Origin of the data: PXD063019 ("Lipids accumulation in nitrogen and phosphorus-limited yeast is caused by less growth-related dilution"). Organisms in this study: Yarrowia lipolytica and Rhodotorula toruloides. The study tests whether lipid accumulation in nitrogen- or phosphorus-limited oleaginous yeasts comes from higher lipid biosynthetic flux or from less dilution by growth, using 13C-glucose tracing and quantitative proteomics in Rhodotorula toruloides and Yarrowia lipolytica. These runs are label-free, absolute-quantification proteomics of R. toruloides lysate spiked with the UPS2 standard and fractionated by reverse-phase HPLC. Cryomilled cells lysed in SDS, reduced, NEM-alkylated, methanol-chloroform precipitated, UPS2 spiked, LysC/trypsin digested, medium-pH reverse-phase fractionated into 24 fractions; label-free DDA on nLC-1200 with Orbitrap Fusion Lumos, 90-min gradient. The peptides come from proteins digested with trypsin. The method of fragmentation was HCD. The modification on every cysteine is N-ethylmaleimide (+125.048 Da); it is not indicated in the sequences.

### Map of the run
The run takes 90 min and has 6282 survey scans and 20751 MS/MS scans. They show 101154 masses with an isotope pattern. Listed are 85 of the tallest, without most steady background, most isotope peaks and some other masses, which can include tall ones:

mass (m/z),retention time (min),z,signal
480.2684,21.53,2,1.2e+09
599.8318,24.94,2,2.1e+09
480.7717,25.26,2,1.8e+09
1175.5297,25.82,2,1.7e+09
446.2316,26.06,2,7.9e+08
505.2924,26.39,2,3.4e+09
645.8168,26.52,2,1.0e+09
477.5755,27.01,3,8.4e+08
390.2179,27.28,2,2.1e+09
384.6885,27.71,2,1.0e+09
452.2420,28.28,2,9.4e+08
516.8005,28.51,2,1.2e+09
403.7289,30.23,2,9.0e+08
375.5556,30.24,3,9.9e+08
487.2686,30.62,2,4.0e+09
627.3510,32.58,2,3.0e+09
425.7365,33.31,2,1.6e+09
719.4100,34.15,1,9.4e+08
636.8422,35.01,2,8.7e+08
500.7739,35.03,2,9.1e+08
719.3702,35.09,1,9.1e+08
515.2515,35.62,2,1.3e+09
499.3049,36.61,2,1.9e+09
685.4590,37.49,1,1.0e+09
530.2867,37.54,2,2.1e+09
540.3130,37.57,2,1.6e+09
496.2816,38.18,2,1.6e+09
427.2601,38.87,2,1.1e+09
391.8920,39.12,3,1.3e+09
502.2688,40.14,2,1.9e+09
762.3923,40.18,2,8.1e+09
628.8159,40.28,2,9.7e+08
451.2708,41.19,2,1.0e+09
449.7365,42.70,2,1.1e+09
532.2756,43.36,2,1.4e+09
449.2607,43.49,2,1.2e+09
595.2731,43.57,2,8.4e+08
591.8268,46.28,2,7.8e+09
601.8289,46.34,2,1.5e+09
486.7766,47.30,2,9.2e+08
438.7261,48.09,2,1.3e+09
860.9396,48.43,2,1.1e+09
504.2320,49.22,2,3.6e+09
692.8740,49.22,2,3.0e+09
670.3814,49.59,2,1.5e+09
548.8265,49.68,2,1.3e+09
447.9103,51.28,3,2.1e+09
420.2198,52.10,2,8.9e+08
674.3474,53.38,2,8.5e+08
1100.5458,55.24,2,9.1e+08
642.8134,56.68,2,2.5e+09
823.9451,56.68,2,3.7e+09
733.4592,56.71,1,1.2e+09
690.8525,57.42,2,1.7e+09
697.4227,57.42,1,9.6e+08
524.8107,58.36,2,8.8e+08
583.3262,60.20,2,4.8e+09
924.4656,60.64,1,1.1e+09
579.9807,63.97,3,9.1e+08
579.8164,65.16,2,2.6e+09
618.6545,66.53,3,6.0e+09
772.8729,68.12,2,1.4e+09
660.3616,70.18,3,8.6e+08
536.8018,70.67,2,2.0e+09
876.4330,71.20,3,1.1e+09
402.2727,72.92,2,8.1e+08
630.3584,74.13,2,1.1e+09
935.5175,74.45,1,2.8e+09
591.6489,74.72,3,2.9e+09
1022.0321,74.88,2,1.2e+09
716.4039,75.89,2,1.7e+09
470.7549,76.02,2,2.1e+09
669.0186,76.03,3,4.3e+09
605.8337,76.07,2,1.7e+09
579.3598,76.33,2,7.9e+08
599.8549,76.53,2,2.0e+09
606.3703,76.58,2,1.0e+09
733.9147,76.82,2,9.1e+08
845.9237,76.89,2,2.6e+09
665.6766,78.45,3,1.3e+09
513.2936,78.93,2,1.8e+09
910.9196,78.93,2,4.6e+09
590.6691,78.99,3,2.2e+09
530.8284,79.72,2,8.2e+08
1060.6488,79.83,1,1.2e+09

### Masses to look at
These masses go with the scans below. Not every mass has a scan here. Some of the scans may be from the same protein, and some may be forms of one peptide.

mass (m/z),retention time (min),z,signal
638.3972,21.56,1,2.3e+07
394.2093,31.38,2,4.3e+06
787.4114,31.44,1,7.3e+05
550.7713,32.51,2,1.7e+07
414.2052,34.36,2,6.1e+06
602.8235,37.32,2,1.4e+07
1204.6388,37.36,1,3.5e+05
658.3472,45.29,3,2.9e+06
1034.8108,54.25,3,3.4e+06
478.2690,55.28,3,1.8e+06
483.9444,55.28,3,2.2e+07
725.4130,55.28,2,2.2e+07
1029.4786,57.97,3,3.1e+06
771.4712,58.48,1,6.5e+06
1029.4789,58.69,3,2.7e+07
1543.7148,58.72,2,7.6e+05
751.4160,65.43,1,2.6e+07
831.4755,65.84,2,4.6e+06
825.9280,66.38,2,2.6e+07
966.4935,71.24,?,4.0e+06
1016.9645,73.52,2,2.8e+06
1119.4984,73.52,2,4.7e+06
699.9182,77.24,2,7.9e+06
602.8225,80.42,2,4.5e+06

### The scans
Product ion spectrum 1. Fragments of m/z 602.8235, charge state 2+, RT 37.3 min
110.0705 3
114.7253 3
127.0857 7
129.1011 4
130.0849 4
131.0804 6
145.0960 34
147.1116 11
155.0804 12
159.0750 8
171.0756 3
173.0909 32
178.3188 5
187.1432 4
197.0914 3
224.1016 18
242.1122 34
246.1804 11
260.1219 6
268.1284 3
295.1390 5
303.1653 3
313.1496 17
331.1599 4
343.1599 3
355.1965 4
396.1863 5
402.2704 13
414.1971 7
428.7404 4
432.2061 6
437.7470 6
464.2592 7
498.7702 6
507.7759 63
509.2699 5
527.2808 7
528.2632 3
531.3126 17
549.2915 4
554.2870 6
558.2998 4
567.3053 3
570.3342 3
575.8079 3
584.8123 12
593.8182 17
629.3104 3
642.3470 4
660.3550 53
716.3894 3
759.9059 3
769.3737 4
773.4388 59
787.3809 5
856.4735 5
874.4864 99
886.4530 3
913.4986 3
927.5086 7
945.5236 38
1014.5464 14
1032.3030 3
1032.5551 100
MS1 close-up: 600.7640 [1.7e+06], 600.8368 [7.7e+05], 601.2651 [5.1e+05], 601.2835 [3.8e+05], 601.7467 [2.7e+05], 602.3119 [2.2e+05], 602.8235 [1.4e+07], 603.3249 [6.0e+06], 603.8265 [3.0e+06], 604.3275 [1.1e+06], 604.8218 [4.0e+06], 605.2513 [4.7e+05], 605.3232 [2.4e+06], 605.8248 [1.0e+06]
Peak labels:
129.1011	y1-H2O
130.0849	y1-NH3
131.0804	internal-SA-CO
145.0960	a2
147.1116	y1
155.0804	b2-H2O
159.0750	internal-SA
173.0909	b2
242.1122	b3-H2O
246.1804	y2
260.1219	b3
303.1653	a4
313.1496	b4-H2O
331.1599	b4
402.2704	y4
414.1971	b5-H2O
428.7404	y8-H2O++
432.2061	b5
437.7470	y8++
464.2592	y9-H2O++
507.7759	y10-H2O++
527.2808	b6-H2O
531.3126	y5
558.2998	y11-H2O++
567.3053	y11++
593.8182	parent-H2O++
642.3470	y6-H2O
660.3550	y6
773.4388	y7
856.4735	y8-H2O
874.4864	y8
927.5086	y9-H2O
945.5236	y9
1014.5464	y10-H2O
1032.5551	y10
ID: ATSATLEEGVVK
Estimated confidence: 0.99
Protein: Nrap protein-domain containing protein (FGENESH: predicted gene_2.164, A0A0K3C608)

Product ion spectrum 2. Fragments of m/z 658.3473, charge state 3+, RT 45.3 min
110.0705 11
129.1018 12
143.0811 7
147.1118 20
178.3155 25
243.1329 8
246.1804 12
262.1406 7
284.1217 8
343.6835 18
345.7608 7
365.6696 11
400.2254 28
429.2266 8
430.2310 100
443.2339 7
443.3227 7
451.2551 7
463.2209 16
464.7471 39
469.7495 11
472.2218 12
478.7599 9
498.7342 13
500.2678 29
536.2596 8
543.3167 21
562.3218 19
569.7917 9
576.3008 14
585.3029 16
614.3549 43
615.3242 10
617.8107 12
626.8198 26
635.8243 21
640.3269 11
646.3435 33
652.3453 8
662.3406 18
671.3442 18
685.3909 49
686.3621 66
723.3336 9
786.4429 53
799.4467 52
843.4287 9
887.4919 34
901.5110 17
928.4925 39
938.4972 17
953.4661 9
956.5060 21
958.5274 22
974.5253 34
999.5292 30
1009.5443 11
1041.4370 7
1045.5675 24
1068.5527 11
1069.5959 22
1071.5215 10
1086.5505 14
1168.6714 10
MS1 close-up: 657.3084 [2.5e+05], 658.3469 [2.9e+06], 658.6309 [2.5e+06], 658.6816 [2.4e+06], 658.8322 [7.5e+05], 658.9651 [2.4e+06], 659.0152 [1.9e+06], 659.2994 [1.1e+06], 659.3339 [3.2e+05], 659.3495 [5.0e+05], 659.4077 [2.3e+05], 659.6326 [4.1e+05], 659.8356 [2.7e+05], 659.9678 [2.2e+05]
Peak labels:
129.1018	y1-H2O
143.0811	internal-AA
147.1118	y1
243.1329	internal-LE
262.1406	y2
343.6835	b7++
400.2254	b8++
430.2310	y4
443.2339	b4
464.7471	b9++
478.7599	y10-H2O++
500.2678	b10++
543.3167	y5
585.3029	b12-H2O++
614.3549	y6
615.3242	b6
635.8243	b13-H2O++
652.3453	parent-H2O+++
671.3442	b14-H2O++
685.3909	y7
686.3621	b7
786.4429	y8
799.4467	b8
887.4919	y9
928.4925	b9
956.5060	y10-H2O
974.5253	y10
999.5292	b10
1045.5675	y11
1068.5527	b11-H2O
1086.5505	b11
ID: SRQATAALEASTTAALPADK
Estimated confidence: 0.99
Protein: Phosphatidylethanolamine N-methyltransferase (FGENESH: predicted gene_13.185, A0A0K3CLF7)

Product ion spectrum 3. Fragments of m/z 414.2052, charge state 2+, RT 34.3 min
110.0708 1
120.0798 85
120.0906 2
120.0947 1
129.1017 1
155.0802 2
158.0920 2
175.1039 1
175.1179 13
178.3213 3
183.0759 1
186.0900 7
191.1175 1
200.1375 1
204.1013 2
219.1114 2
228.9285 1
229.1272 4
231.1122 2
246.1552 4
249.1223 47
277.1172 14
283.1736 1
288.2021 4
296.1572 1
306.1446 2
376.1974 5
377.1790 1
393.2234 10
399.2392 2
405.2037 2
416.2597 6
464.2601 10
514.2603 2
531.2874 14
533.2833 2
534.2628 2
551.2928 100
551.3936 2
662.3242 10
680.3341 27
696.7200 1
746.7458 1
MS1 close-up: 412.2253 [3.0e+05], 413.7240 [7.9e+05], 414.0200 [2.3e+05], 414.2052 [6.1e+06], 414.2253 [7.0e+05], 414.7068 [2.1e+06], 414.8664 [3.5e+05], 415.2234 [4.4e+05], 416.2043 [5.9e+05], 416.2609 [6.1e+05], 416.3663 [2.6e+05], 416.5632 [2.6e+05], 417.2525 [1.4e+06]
Peak labels:
120.0798	imm(F)
158.0920	y1-NH3
175.1179	y1
191.1175	internal-AF-CO
219.1114	internal-AF
229.1272	y2-NH3
246.1552	y2
249.1223	a2
277.1172	b2
306.1446	internal-SAF
376.1974	y3-NH3
377.1790	internal-SAFA
393.2234	y3
405.2037	parent-H2O++
464.2601	y4
533.2833	y5-H2O
534.2628	y5-NH3
551.2928	y5
662.3242	y6-H2O
680.3341	y6
ID: FESAFAR
Estimated confidence: 0.99
Protein: Nrap protein-domain containing protein (FGENESH: predicted gene_2.164, A0A0K3C608)

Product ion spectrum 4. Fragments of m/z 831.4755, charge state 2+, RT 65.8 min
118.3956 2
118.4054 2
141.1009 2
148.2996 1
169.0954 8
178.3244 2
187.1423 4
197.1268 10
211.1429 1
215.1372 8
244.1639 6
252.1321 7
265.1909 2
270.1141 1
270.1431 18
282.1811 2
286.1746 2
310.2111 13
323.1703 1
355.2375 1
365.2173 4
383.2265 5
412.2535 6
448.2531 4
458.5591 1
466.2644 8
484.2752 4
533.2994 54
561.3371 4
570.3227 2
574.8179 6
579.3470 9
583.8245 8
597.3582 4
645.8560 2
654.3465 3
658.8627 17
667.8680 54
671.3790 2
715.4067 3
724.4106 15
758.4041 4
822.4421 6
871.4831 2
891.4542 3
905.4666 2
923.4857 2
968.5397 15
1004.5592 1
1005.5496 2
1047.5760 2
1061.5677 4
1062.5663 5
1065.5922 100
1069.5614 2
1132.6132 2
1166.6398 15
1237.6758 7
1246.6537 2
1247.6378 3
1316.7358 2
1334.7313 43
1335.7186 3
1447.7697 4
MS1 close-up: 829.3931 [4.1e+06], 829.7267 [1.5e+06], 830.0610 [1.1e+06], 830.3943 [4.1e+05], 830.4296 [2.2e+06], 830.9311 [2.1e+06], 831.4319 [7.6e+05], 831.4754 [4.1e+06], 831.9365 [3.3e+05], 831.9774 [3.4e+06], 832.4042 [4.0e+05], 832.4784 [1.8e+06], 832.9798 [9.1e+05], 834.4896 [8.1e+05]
Peak labels:
141.1009	internal-PA-CO
169.0954	internal-PA
187.1423	a2
197.1268	b2-H2O
211.1429	internal-LP
215.1372	b2
244.1639	y2
252.1321	internal-PAT-H2O
270.1431	internal-PAT
282.1811	internal-LPA
310.2111	b3-H2O
383.2265	internal-TLPA
412.2535	y4
466.2644	y5-NH3
533.2994	y11++
570.3227	y6
574.8179	y12-H2O++
579.3470	b6-H2O
583.8245	y12++
597.3582	b6
654.3465	y7-NH3
658.8627	y14-H2O++
667.8680	y14++
671.3790	y7
715.4067	y15-H2O++
724.4106	y15++
758.4041	y8
871.4831	y9
968.5397	y10
1047.5760	y11-H2O
1065.5922	y11
1166.6398	y12
1237.6758	y13
1334.7313	y14
ID: ITLPATPPLSTSAPAPK
Estimated confidence: 0.99
Protein: Nrap protein-domain containing protein (FGENESH: predicted gene_2.164, A0A0K3C608)

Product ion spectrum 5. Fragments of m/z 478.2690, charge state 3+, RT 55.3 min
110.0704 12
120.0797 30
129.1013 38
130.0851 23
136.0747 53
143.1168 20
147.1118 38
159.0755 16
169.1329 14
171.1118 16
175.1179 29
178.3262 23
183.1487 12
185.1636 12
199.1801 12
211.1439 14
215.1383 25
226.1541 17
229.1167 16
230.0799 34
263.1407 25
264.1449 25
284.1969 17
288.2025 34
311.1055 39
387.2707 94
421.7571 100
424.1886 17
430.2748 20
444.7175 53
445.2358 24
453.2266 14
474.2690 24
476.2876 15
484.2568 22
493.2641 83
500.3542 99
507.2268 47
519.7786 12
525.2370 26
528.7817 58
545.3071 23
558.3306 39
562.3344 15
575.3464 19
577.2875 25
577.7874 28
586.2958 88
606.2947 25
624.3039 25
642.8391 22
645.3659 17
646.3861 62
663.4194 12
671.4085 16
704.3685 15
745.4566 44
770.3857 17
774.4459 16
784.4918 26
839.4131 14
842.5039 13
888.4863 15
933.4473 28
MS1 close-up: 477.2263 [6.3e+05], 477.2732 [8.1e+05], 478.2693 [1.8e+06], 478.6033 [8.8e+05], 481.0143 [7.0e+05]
Peak labels:
120.0797	imm(F)
136.0747	imm(Y)
175.1179	y1
226.1541	b2
288.2025	y2
387.2707	y3
474.2690	b4
500.3542	y4
545.3071	b5
624.3039	b6-H2O
646.3861	y5-NH3
663.4194	y5
770.3857	b7
774.4459	y6-NH3
888.4863	y7
933.4473	b8
ID: KPTFAN(-nh3)QYLVIR
Estimated confidence: 0.45
Alternatives: KPTFANQ(-nh3)YLVIR - 0.30
The fragments leave the site open.
Protein: HotDog domain-containing protein (FGENESH: predicted gene_10.288, A0A0K3CM91), if the peptide is right

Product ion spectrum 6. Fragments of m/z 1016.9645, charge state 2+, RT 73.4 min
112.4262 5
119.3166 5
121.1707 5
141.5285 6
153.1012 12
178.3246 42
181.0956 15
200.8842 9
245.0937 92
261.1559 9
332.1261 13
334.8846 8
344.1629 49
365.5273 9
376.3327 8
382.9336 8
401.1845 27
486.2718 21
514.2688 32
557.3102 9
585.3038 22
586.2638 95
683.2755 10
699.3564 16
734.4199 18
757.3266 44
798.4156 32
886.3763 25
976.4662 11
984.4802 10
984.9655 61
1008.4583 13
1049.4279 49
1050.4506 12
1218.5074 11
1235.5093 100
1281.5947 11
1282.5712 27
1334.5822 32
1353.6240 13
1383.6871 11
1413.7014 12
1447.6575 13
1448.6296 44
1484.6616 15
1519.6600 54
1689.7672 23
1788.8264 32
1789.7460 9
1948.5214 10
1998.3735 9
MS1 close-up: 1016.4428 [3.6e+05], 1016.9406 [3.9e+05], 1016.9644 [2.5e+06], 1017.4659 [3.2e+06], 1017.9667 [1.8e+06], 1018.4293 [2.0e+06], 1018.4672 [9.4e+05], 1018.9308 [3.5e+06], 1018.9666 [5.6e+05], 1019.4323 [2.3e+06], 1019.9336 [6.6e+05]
Peak labels: none made
ID: no peptide assigned

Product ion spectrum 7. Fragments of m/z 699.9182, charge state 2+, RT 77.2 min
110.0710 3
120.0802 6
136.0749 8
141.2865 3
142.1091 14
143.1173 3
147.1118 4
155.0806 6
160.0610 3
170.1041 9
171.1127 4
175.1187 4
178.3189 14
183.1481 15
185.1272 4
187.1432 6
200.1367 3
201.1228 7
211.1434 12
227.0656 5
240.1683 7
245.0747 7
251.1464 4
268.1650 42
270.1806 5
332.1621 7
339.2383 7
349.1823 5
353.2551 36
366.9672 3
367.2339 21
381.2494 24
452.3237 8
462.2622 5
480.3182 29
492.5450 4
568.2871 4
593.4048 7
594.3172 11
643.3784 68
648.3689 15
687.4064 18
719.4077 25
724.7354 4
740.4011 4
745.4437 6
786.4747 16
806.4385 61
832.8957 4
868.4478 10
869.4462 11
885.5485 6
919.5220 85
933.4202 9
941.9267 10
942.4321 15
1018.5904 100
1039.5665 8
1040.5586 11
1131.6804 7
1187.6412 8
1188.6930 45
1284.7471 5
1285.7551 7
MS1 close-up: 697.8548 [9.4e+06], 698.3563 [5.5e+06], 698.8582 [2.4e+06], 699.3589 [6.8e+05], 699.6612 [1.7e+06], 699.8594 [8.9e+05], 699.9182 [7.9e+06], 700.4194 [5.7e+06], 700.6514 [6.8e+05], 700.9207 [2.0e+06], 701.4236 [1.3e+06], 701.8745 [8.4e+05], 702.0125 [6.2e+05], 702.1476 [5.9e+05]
Peak labels:
143.1173	internal-GI-CO
155.0806	internal-PG
171.1127	internal-GI
175.1187	y1
183.1481	a2
201.1228	internal-IS
211.1434	b2
240.1683	a3
268.1650	b3
270.1806	internal-GIV
332.1621	y3-NH3
349.1823	y3
353.2551	a4
367.2339	internal-PGIV
381.2494	b4
452.3237	a5
462.2622	y4
480.3182	b5
593.4048	b6
643.3784	y13++
648.3689	y6
719.4077	y7
806.4385	y8
919.5220	y9
1018.5904	y10
1131.6804	y11
1188.6930	y12
1285.7551	y13
ID: LPGIVISASVLSSR
Estimated confidence: 0.99
Protein: DNA replication licensing factor MCM5 (AAT19DRAFT_9972, A0A2T0A1G8)

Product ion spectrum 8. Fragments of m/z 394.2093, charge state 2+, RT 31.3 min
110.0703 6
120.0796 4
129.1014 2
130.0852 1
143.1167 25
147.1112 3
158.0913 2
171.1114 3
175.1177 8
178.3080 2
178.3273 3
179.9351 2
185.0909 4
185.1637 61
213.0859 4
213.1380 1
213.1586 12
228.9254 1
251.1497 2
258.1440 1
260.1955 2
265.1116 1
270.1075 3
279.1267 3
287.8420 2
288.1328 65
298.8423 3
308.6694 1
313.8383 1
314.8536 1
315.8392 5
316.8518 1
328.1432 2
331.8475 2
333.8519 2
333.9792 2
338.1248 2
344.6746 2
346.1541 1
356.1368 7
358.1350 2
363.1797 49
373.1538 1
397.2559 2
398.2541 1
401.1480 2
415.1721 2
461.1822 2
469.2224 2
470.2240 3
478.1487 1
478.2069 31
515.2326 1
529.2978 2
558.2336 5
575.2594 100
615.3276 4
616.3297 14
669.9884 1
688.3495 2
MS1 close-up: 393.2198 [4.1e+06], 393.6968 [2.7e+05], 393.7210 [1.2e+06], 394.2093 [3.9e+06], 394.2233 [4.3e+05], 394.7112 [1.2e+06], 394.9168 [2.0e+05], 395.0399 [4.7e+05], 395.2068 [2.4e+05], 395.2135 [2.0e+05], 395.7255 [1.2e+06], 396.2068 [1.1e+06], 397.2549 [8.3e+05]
Peak labels:
158.0913	y1-NH3
175.1177	y1
185.0909	internal-PD-CO
185.1637	a2
213.0859	internal-PD
213.1586	b2
270.1075	internal-PDG
279.1267	y5-H2O++
288.1328	y5++
344.6746	y6++
346.1541	y3-NH3
363.1797	y3
401.1480	internal-PDGM
461.1822	y4-NH3
478.2069	y4
558.2336	y5-NH3
575.2594	y5
688.3495	y6
ID: VLPDGMR
Estimated confidence: 0.99
Protein: DNA replication licensing factor MCM5 (AAT19DRAFT_9972, A0A2T0A1G8)

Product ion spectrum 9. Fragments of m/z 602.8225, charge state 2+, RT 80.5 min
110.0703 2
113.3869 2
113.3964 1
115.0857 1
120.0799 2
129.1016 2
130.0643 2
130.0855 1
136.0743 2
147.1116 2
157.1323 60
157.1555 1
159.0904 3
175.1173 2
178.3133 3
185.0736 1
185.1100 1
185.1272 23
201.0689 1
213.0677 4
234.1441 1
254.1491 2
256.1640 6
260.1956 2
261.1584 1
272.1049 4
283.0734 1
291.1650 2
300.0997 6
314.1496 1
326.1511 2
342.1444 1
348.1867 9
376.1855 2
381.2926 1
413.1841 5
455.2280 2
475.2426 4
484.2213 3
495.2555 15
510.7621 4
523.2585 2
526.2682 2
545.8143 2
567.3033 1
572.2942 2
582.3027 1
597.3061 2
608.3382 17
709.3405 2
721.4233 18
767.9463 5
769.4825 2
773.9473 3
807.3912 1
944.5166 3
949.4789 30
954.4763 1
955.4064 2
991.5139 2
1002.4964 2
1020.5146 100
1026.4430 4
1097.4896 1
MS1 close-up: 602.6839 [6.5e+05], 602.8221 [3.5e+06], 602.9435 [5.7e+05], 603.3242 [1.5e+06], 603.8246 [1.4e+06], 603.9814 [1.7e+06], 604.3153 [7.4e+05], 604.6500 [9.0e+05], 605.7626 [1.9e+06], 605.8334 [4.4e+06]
Peak labels:
120.0799	imm(F)
129.1016	y1-H2O
130.0855	y1-NH3
147.1116	y1
157.1323	a2
185.1272	b2
234.1441	y2
256.1640	b3
261.1584	internal-LF
272.1049	internal-AC-CO
291.1650	y3
300.0997	internal-AC
314.1496	internal-CL-CO
342.1444	internal-CL
348.1867	y4
413.1841	internal-IAC
455.2280	internal-CLL
475.2426	y8++
484.2213	b4
495.2555	y5
510.7621	y9++
526.2682	internal-IACL
567.3033	y10++
597.3061	b5
608.3382	y6
721.4233	y7
949.4789	y8
1002.4964	y9-H2O
1020.5146	y9
ID: AIACLLFGGSK
Estimated confidence: 0.99
Protein: DNA replication licensing factor MCM5 (AAT19DRAFT_9972, A0A2T0A1G8)

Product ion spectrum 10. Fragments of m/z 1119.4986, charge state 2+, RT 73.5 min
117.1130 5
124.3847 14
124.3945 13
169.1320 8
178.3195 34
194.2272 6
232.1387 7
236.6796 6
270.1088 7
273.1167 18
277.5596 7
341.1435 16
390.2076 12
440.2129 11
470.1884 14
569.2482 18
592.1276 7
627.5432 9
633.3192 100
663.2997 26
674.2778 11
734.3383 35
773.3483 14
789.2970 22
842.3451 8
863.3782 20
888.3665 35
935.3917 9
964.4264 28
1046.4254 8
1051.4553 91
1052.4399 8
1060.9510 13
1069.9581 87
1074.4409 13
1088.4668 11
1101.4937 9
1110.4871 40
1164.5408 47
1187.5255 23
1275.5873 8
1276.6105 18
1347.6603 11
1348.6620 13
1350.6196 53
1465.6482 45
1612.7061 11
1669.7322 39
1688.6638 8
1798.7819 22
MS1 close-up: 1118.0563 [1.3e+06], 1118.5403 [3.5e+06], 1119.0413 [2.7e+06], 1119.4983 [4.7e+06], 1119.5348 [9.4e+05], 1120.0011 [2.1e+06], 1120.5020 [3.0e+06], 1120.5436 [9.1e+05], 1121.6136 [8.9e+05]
Peak labels:
169.1320	a2
232.1387	y2
270.1088	internal-PDG
341.1435	internal-PDGA
390.2076	y4
440.2129	b5
470.1884	internal-PDGAE
569.2482	b6
663.2997	y7
734.3383	y8
773.3483	b8
863.3782	y9
888.3665	b9
964.4264	y10
1051.4553	y11
1060.9510	y21-H2O++
1069.9581	y21++
1074.4409	b10
1110.4871	parent-H2O++
1164.5408	y12
1187.5255	b11
1350.6196	y13
1465.6482	y14
1612.7061	y15
1669.7322	y16
1798.7819	y17
ID: VPDGAEGFDWLSTEAGSESAGR
Estimated confidence: 0.99
Protein: BY PROTMAP: gi|342321633|gb|EGU13566.1| Nitrilase/cyanide hydratase and apolipoprotein N-acyltransferase [Rhodotorula glutinis ATCC 204091] (FGENESH: predicted gene_8.37, A0A0K3CMD6)

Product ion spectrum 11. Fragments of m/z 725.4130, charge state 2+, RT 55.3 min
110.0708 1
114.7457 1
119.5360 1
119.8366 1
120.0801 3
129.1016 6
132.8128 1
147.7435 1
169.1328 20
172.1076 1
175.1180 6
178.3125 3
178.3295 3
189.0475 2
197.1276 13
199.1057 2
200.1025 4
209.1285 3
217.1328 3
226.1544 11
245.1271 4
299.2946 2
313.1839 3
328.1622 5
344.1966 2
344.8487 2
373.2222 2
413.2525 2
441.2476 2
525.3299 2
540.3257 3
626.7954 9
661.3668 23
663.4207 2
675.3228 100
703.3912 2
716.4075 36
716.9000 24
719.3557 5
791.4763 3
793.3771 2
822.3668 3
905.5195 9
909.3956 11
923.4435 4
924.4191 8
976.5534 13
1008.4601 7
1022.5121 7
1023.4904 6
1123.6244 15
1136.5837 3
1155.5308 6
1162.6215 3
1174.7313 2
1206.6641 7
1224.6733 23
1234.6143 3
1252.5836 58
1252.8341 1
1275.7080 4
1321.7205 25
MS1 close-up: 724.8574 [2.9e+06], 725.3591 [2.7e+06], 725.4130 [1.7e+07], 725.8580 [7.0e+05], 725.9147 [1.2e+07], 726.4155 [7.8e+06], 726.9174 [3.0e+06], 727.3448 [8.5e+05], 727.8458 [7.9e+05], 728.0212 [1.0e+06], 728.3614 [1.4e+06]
Peak labels:
120.0801	imm(F)
175.1180	y1
209.1285	b2-NH3
226.1544	b2
661.3668	y11++
663.4207	y5
716.4075	parent-H2O++
716.9000	parent-NH3++
791.4763	y6
905.5195	y7
976.5534	y8
1123.6244	y9
1162.6215	b10
1206.6641	y10-H2O
1224.6733	y10
1275.7080	b11
1321.7205	y11
ID: KPTFANQYLVIR
Estimated confidence: 0.99
Protein: HotDog domain-containing protein (FGENESH: predicted gene_10.288, A0A0K3CM91)
Probably mixed in: VPPFVSASSTTCK, 2+, precursor 724.86. Ions: b2 197.1276, b4 441.2476, y7 822.3668, y8 909.3956, y9 1008.4601, y10 1155.5308, y11 1252.5836

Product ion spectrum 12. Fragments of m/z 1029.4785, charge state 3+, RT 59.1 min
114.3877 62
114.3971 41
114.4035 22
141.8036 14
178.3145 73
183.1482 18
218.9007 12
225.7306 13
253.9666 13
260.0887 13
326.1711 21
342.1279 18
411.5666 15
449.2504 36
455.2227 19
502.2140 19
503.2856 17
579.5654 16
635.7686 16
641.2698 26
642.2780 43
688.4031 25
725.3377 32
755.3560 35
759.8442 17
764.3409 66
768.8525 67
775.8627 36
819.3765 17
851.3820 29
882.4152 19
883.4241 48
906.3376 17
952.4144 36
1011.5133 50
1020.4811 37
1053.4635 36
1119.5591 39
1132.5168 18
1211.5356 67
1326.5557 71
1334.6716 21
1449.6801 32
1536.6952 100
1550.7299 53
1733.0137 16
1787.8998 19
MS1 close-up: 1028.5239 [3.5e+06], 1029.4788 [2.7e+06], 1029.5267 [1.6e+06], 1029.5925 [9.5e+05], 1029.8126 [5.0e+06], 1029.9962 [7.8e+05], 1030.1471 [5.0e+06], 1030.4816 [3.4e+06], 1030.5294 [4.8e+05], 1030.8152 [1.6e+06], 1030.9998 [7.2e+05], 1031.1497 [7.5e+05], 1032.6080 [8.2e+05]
Peak labels:
326.1711	internal-PID
449.2504	b4
502.2140	y4-H2O
725.3377	b15++
759.8442	y14-H2O++
764.3409	y6
768.8525	y14++
775.8627	b16++
819.3765	y15++
851.3820	y7
952.4144	y8
1020.4811	b10
1053.4635	y9
1119.5591	b11
1211.5356	y11
1326.5557	y12
1334.6716	b14
1449.6801	b15
1536.6952	y14
1550.7299	b16
ID: TPLHPMASGQVSGADTPIDGTTTSPFEEDK
Estimated confidence: 0.90
Protein: Phosphatidylethanolamine N-methyltransferase (FGENESH: predicted gene_13.185, A0A0K3CLF7)

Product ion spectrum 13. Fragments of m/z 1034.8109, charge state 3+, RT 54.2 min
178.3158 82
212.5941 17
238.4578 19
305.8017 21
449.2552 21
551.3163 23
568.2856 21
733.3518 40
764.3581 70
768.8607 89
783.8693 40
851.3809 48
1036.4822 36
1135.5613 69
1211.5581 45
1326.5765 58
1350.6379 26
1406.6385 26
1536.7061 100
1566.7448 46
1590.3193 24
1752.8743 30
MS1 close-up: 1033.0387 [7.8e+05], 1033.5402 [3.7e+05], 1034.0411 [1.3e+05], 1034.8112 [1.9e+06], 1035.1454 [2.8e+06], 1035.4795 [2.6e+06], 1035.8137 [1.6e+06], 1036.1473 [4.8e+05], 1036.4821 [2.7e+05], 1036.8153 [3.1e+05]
Against scan 12, this peptide measures about 16.00 Da heavier. The peaks in common include that scan's b4, y6, y7, y11, y12, y14 and y14++. Shifted by that mass, divided by the ion's charge: that scan's b10 to 1036.4822, b11 to 1135.5613, b15++ to 733.3518, b16 to 1566.7448, b16++ to 783.8693.
Peak labels:
449.2552	b4
568.2856	b11++
733.3518	b15++
764.3581	y6
768.8607	y14++
783.8693	b16++
851.3809	y7
1036.4822	b10
1135.5613	b11
1211.5581	y11
1326.5765	y12
1350.6379	b14
1536.7061	y14
1566.7448	b16
ID: TPLHPM(ox)ASGQVSGADTPIDGTTTSPFEEDK
Estimated confidence: 0.90
Protein: Phosphatidylethanolamine N-methyltransferase (FGENESH: predicted gene_13.185, A0A0K3CLF7)

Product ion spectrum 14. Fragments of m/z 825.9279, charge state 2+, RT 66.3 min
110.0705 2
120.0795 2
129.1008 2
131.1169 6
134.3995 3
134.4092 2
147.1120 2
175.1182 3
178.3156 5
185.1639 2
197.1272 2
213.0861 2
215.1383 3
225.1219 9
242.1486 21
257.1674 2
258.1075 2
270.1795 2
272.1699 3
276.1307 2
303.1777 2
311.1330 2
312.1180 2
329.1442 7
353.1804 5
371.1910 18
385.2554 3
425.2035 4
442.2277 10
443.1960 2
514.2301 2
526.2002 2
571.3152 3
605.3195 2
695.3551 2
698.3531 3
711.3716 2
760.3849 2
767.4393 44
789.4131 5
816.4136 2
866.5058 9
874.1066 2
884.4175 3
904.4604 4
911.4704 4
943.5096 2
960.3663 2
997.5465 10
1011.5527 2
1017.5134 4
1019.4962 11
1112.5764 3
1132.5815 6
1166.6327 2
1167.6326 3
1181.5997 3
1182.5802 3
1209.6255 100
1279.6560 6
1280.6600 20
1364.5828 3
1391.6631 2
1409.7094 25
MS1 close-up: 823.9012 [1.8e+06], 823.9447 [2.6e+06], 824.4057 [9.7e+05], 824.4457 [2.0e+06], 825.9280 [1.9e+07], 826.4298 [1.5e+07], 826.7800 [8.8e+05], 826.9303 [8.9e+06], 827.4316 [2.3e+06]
Peak labels:
175.1182	y1
197.1272	internal-VP
213.0861	internal-PD
225.1219	b2-NH3
242.1486	b2
258.1075	internal-QE
272.1699	y2
311.1330	internal-QEA-H2O
329.1442	internal-QEA
353.1804	b3-H2O
371.1910	b3
385.2554	y3
425.2035	b4-NH3
442.2277	b4
443.1960	internal-PDMV
571.3152	y5
605.3195	y11++
760.3849	y14-H2O++
767.4393	y7
866.5058	y8
884.4175	b8
997.5465	y9
1112.5764	y10
1209.6255	y11
1280.6600	y12
1409.7094	y13
ID: LQEAPDMVPVGELPR
Estimated confidence: 0.99
Protein: DNA replication licensing factor MCM5 (AAT19DRAFT_9972, A0A2T0A1G8)

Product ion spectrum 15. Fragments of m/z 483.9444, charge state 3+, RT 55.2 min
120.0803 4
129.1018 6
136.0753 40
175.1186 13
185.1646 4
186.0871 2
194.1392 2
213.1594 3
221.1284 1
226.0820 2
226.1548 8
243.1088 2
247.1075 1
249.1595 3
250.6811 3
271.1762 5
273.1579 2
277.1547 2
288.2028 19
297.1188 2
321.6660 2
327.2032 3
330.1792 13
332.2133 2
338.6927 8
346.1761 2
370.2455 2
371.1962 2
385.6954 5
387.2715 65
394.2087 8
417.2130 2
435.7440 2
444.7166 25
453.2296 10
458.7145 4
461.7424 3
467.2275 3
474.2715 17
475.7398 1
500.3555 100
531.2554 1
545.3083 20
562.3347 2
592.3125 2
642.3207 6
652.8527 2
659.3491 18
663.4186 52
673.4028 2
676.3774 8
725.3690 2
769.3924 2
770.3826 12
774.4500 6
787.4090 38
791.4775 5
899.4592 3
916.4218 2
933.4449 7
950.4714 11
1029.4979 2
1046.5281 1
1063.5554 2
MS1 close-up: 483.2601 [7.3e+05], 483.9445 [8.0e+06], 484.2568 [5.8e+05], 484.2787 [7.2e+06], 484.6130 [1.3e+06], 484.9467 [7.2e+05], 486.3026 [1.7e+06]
The same neutral mass as scan 11, at another charge and at about the same time. The peaks in common include scan 11's b2, y1, y5 and y6.
Peak labels:
120.0803	imm(F)
136.0753	imm(Y)
175.1186	y1
185.1646	internal-LV-CO
186.0871	internal-AN
194.1392	y3++
213.1594	internal-LV
226.1548	b2
243.1088	internal-NQ
249.1595	internal-YL-CO
250.6811	y4++
271.1762	y2-NH3
273.1579	b5++
277.1547	internal-YL
288.2028	y2
321.6660	b6-NH3++
327.2032	b3
330.1792	b6++
332.2133	y5++
346.1761	internal-PTF
370.2455	y3-NH3
385.6954	b7-NH3++
387.2715	y3
394.2087	b7++
417.2130	internal-PTFA
467.2275	b8-NH3++
474.2715	b4
475.7398	b8++
500.3555	y4
531.2554	internal-PTFAN
545.3083	b5
642.3207	b6-NH3
652.8527	y11-NH3++
659.3491	b6
663.4186	y5
769.3924	b7-H2O
770.3826	b7-NH3
774.4500	y6-NH3
787.4090	b7
791.4775	y6
933.4449	b8-NH3
950.4714	b8
1046.5281	b9-NH3
1063.5554	b9
ID: KPTFANQYLVIR
Estimated confidence: 0.99
Protein: HotDog domain-containing protein (FGENESH: predicted gene_10.288, A0A0K3CM91)

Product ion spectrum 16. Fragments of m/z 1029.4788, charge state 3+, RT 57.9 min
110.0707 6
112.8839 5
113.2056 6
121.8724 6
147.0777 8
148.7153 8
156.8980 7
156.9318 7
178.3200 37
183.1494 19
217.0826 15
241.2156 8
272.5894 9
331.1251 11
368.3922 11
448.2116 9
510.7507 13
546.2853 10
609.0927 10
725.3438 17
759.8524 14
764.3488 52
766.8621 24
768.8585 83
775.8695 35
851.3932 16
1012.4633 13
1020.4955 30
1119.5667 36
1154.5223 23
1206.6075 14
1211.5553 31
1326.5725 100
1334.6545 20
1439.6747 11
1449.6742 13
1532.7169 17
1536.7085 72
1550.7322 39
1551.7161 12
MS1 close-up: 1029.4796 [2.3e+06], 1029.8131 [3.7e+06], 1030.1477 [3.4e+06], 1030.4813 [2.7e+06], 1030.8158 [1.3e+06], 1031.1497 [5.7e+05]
Same precursor as scan 12. The peaks in common include scan 12's b15++, b16, b16++, y6, y11, y12, y14 and y14++.
Peak labels:
110.0707	imm(H)
217.0826	internal-DT
331.1251	internal-SGAD
510.7507	b10++
725.3438	b15++
759.8524	y14-H2O++
764.3488	y6
766.8621	b16-H2O++
768.8585	y14++
775.8695	b16++
1020.4955	b10
1119.5667	b11
1154.5223	y10
1206.6075	b12
1211.5553	y11
1326.5725	y12
1334.6545	b14
1449.6742	b15
1532.7169	b16-H2O
1536.7085	y14
1550.7322	b16
ID: TPLHPMASGQVSGADTPIDGTTTSPFEEDK
Estimated confidence: 0.90
Protein: Phosphatidylethanolamine N-methyltransferase (FGENESH: predicted gene_13.185, A0A0K3CLF7)

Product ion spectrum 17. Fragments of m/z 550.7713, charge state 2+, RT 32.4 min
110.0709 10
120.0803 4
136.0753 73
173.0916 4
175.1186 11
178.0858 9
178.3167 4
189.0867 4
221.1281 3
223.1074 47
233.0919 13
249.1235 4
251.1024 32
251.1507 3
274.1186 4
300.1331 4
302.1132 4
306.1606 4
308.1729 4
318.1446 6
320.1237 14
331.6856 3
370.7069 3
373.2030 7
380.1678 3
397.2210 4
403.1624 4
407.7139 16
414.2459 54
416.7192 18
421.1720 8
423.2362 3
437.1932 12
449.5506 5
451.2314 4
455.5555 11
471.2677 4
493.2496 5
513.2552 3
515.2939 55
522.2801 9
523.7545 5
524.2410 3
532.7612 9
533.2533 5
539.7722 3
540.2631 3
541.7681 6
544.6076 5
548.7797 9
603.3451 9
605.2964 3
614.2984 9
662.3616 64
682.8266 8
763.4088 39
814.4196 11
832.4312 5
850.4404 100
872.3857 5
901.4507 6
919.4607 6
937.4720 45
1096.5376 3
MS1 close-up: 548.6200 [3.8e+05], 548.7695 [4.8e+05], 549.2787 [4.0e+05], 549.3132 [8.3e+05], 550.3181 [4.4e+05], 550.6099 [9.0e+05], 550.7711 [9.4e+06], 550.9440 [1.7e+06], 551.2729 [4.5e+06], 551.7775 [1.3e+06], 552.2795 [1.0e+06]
Peak labels:
120.0803	imm(F)
136.0753	imm(Y)
175.1186	y1
189.0867	internal-ST
221.1281	internal-TF-CO
223.1074	a2
233.0919	b2-H2O
249.1235	internal-TF
251.1024	b2
320.1237	b3-H2O
331.6856	y6++
373.2030	y7-H2O++
397.2210	y4-NH3
414.2459	y4
416.7192	y8-H2O++
421.1720	b4-H2O
515.2939	y5
541.7681	parent-H2O++
662.3616	y6
763.4088	y7
832.4312	y8-H2O
850.4404	y8
919.4607	y9-H2O
937.4720	y9
ID: YSSTFTPAAR
Estimated confidence: 0.99
Protein: Nrap protein-domain containing protein (FGENESH: predicted gene_2.164, A0A0K3C608)

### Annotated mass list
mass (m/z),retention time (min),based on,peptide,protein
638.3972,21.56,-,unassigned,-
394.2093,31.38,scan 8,VLPDGMR,DNA replication licensing factor MCM5 (A0A2T0A1G8)
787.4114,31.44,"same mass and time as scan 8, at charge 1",VLPDGMR,DNA replication licensing factor MCM5 (A0A2T0A1G8)
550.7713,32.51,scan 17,YSSTFTPAAR,Nrap protein-domain containing protein (A0A0K3C608)
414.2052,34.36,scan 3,FESAFAR,Nrap protein-domain containing protein (A0A0K3C608)
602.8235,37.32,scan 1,ATSATLEEGVVK,Nrap protein-domain containing protein (A0A0K3C608)
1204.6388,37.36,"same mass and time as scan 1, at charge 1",ATSATLEEGVVK,Nrap protein-domain containing protein (A0A0K3C608)
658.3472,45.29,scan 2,SRQATAALEASTTAALPADK,Phosphatidylethanolamine N-methyltransferase (A0A0K3CLF7)
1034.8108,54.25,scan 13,TPLHPM(ox)ASGQVSGADTPIDGTTTSPFEEDK,Phosphatidylethanolamine N-methyltransferase (A0A0K3CLF7)
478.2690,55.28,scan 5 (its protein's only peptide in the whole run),KPTFAN(-nh3)QYLVIR (only a guess),"HotDog domain-containing protein (A0A0K3CM91), if the peptide is right (rests on one peptide)"
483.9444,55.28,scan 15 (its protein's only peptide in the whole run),KPTFANQYLVIR,HotDog domain-containing protein (A0A0K3CM91) (rests on one peptide)
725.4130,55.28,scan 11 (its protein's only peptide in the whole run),KPTFANQYLVIR,HotDog domain-containing protein (A0A0K3CM91) (rests on one peptide)
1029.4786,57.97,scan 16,TPLHPMASGQVSGADTPIDGTTTSPFEEDK,Phosphatidylethanolamine N-methyltransferase (A0A0K3CLF7)
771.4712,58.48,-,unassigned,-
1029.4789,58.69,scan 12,TPLHPMASGQVSGADTPIDGTTTSPFEEDK,Phosphatidylethanolamine N-methyltransferase (A0A0K3CLF7)
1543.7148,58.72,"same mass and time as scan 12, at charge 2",TPLHPMASGQVSGADTPIDGTTTSPFEEDK,Phosphatidylethanolamine N-methyltransferase (A0A0K3CLF7)
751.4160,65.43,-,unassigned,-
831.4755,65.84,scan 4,ITLPATPPLSTSAPAPK,Nrap protein-domain containing protein (A0A0K3C608)
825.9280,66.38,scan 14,LQEAPDMVPVGELPR,DNA replication licensing factor MCM5 (A0A2T0A1G8)
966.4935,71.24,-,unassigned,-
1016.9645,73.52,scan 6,unassigned,-
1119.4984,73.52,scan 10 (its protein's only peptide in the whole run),VPDGAEGFDWLSTEAGSESAGR,BY PROTMAP: gi|342321633|gb|EGU13566.1| Nitrilase/cyanide hydratase and apolipoprotein N-acyltransferase [Rhodotorula glutinis ATCC 204091] (A0A0K3CMD6) (rests on one peptide)
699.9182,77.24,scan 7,LPGIVISASVLSSR,DNA replication licensing factor MCM5 (A0A2T0A1G8)
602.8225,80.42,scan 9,AIACLLFGGSK,DNA replication licensing factor MCM5 (A0A2T0A1G8)

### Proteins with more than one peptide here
- Scans 1, 3, 4 and 17: 4 peptides of Nrap protein-domain containing protein (FGENESH: predicted gene_2.164, A0A0K3C608). These scans cover residues 591-597, 655-671, 836-845 and 1137-1148 of its 1308 residues.
- Scans 2, 12, 13 and 16: 2 peptides of Phosphatidylethanolamine N-methyltransferase (FGENESH: predicted gene_13.185, A0A0K3CLF7). These scans cover residues 338-367 and 942-961 of its 1055 residues.
- Scans 7, 8, 9 and 14: 4 peptides of DNA replication licensing factor MCM5 (AAT19DRAFT_9972, A0A2T0A1G8). These scans cover residues 161-174, 240-254, 359-369 and 371-377 of its 742 residues.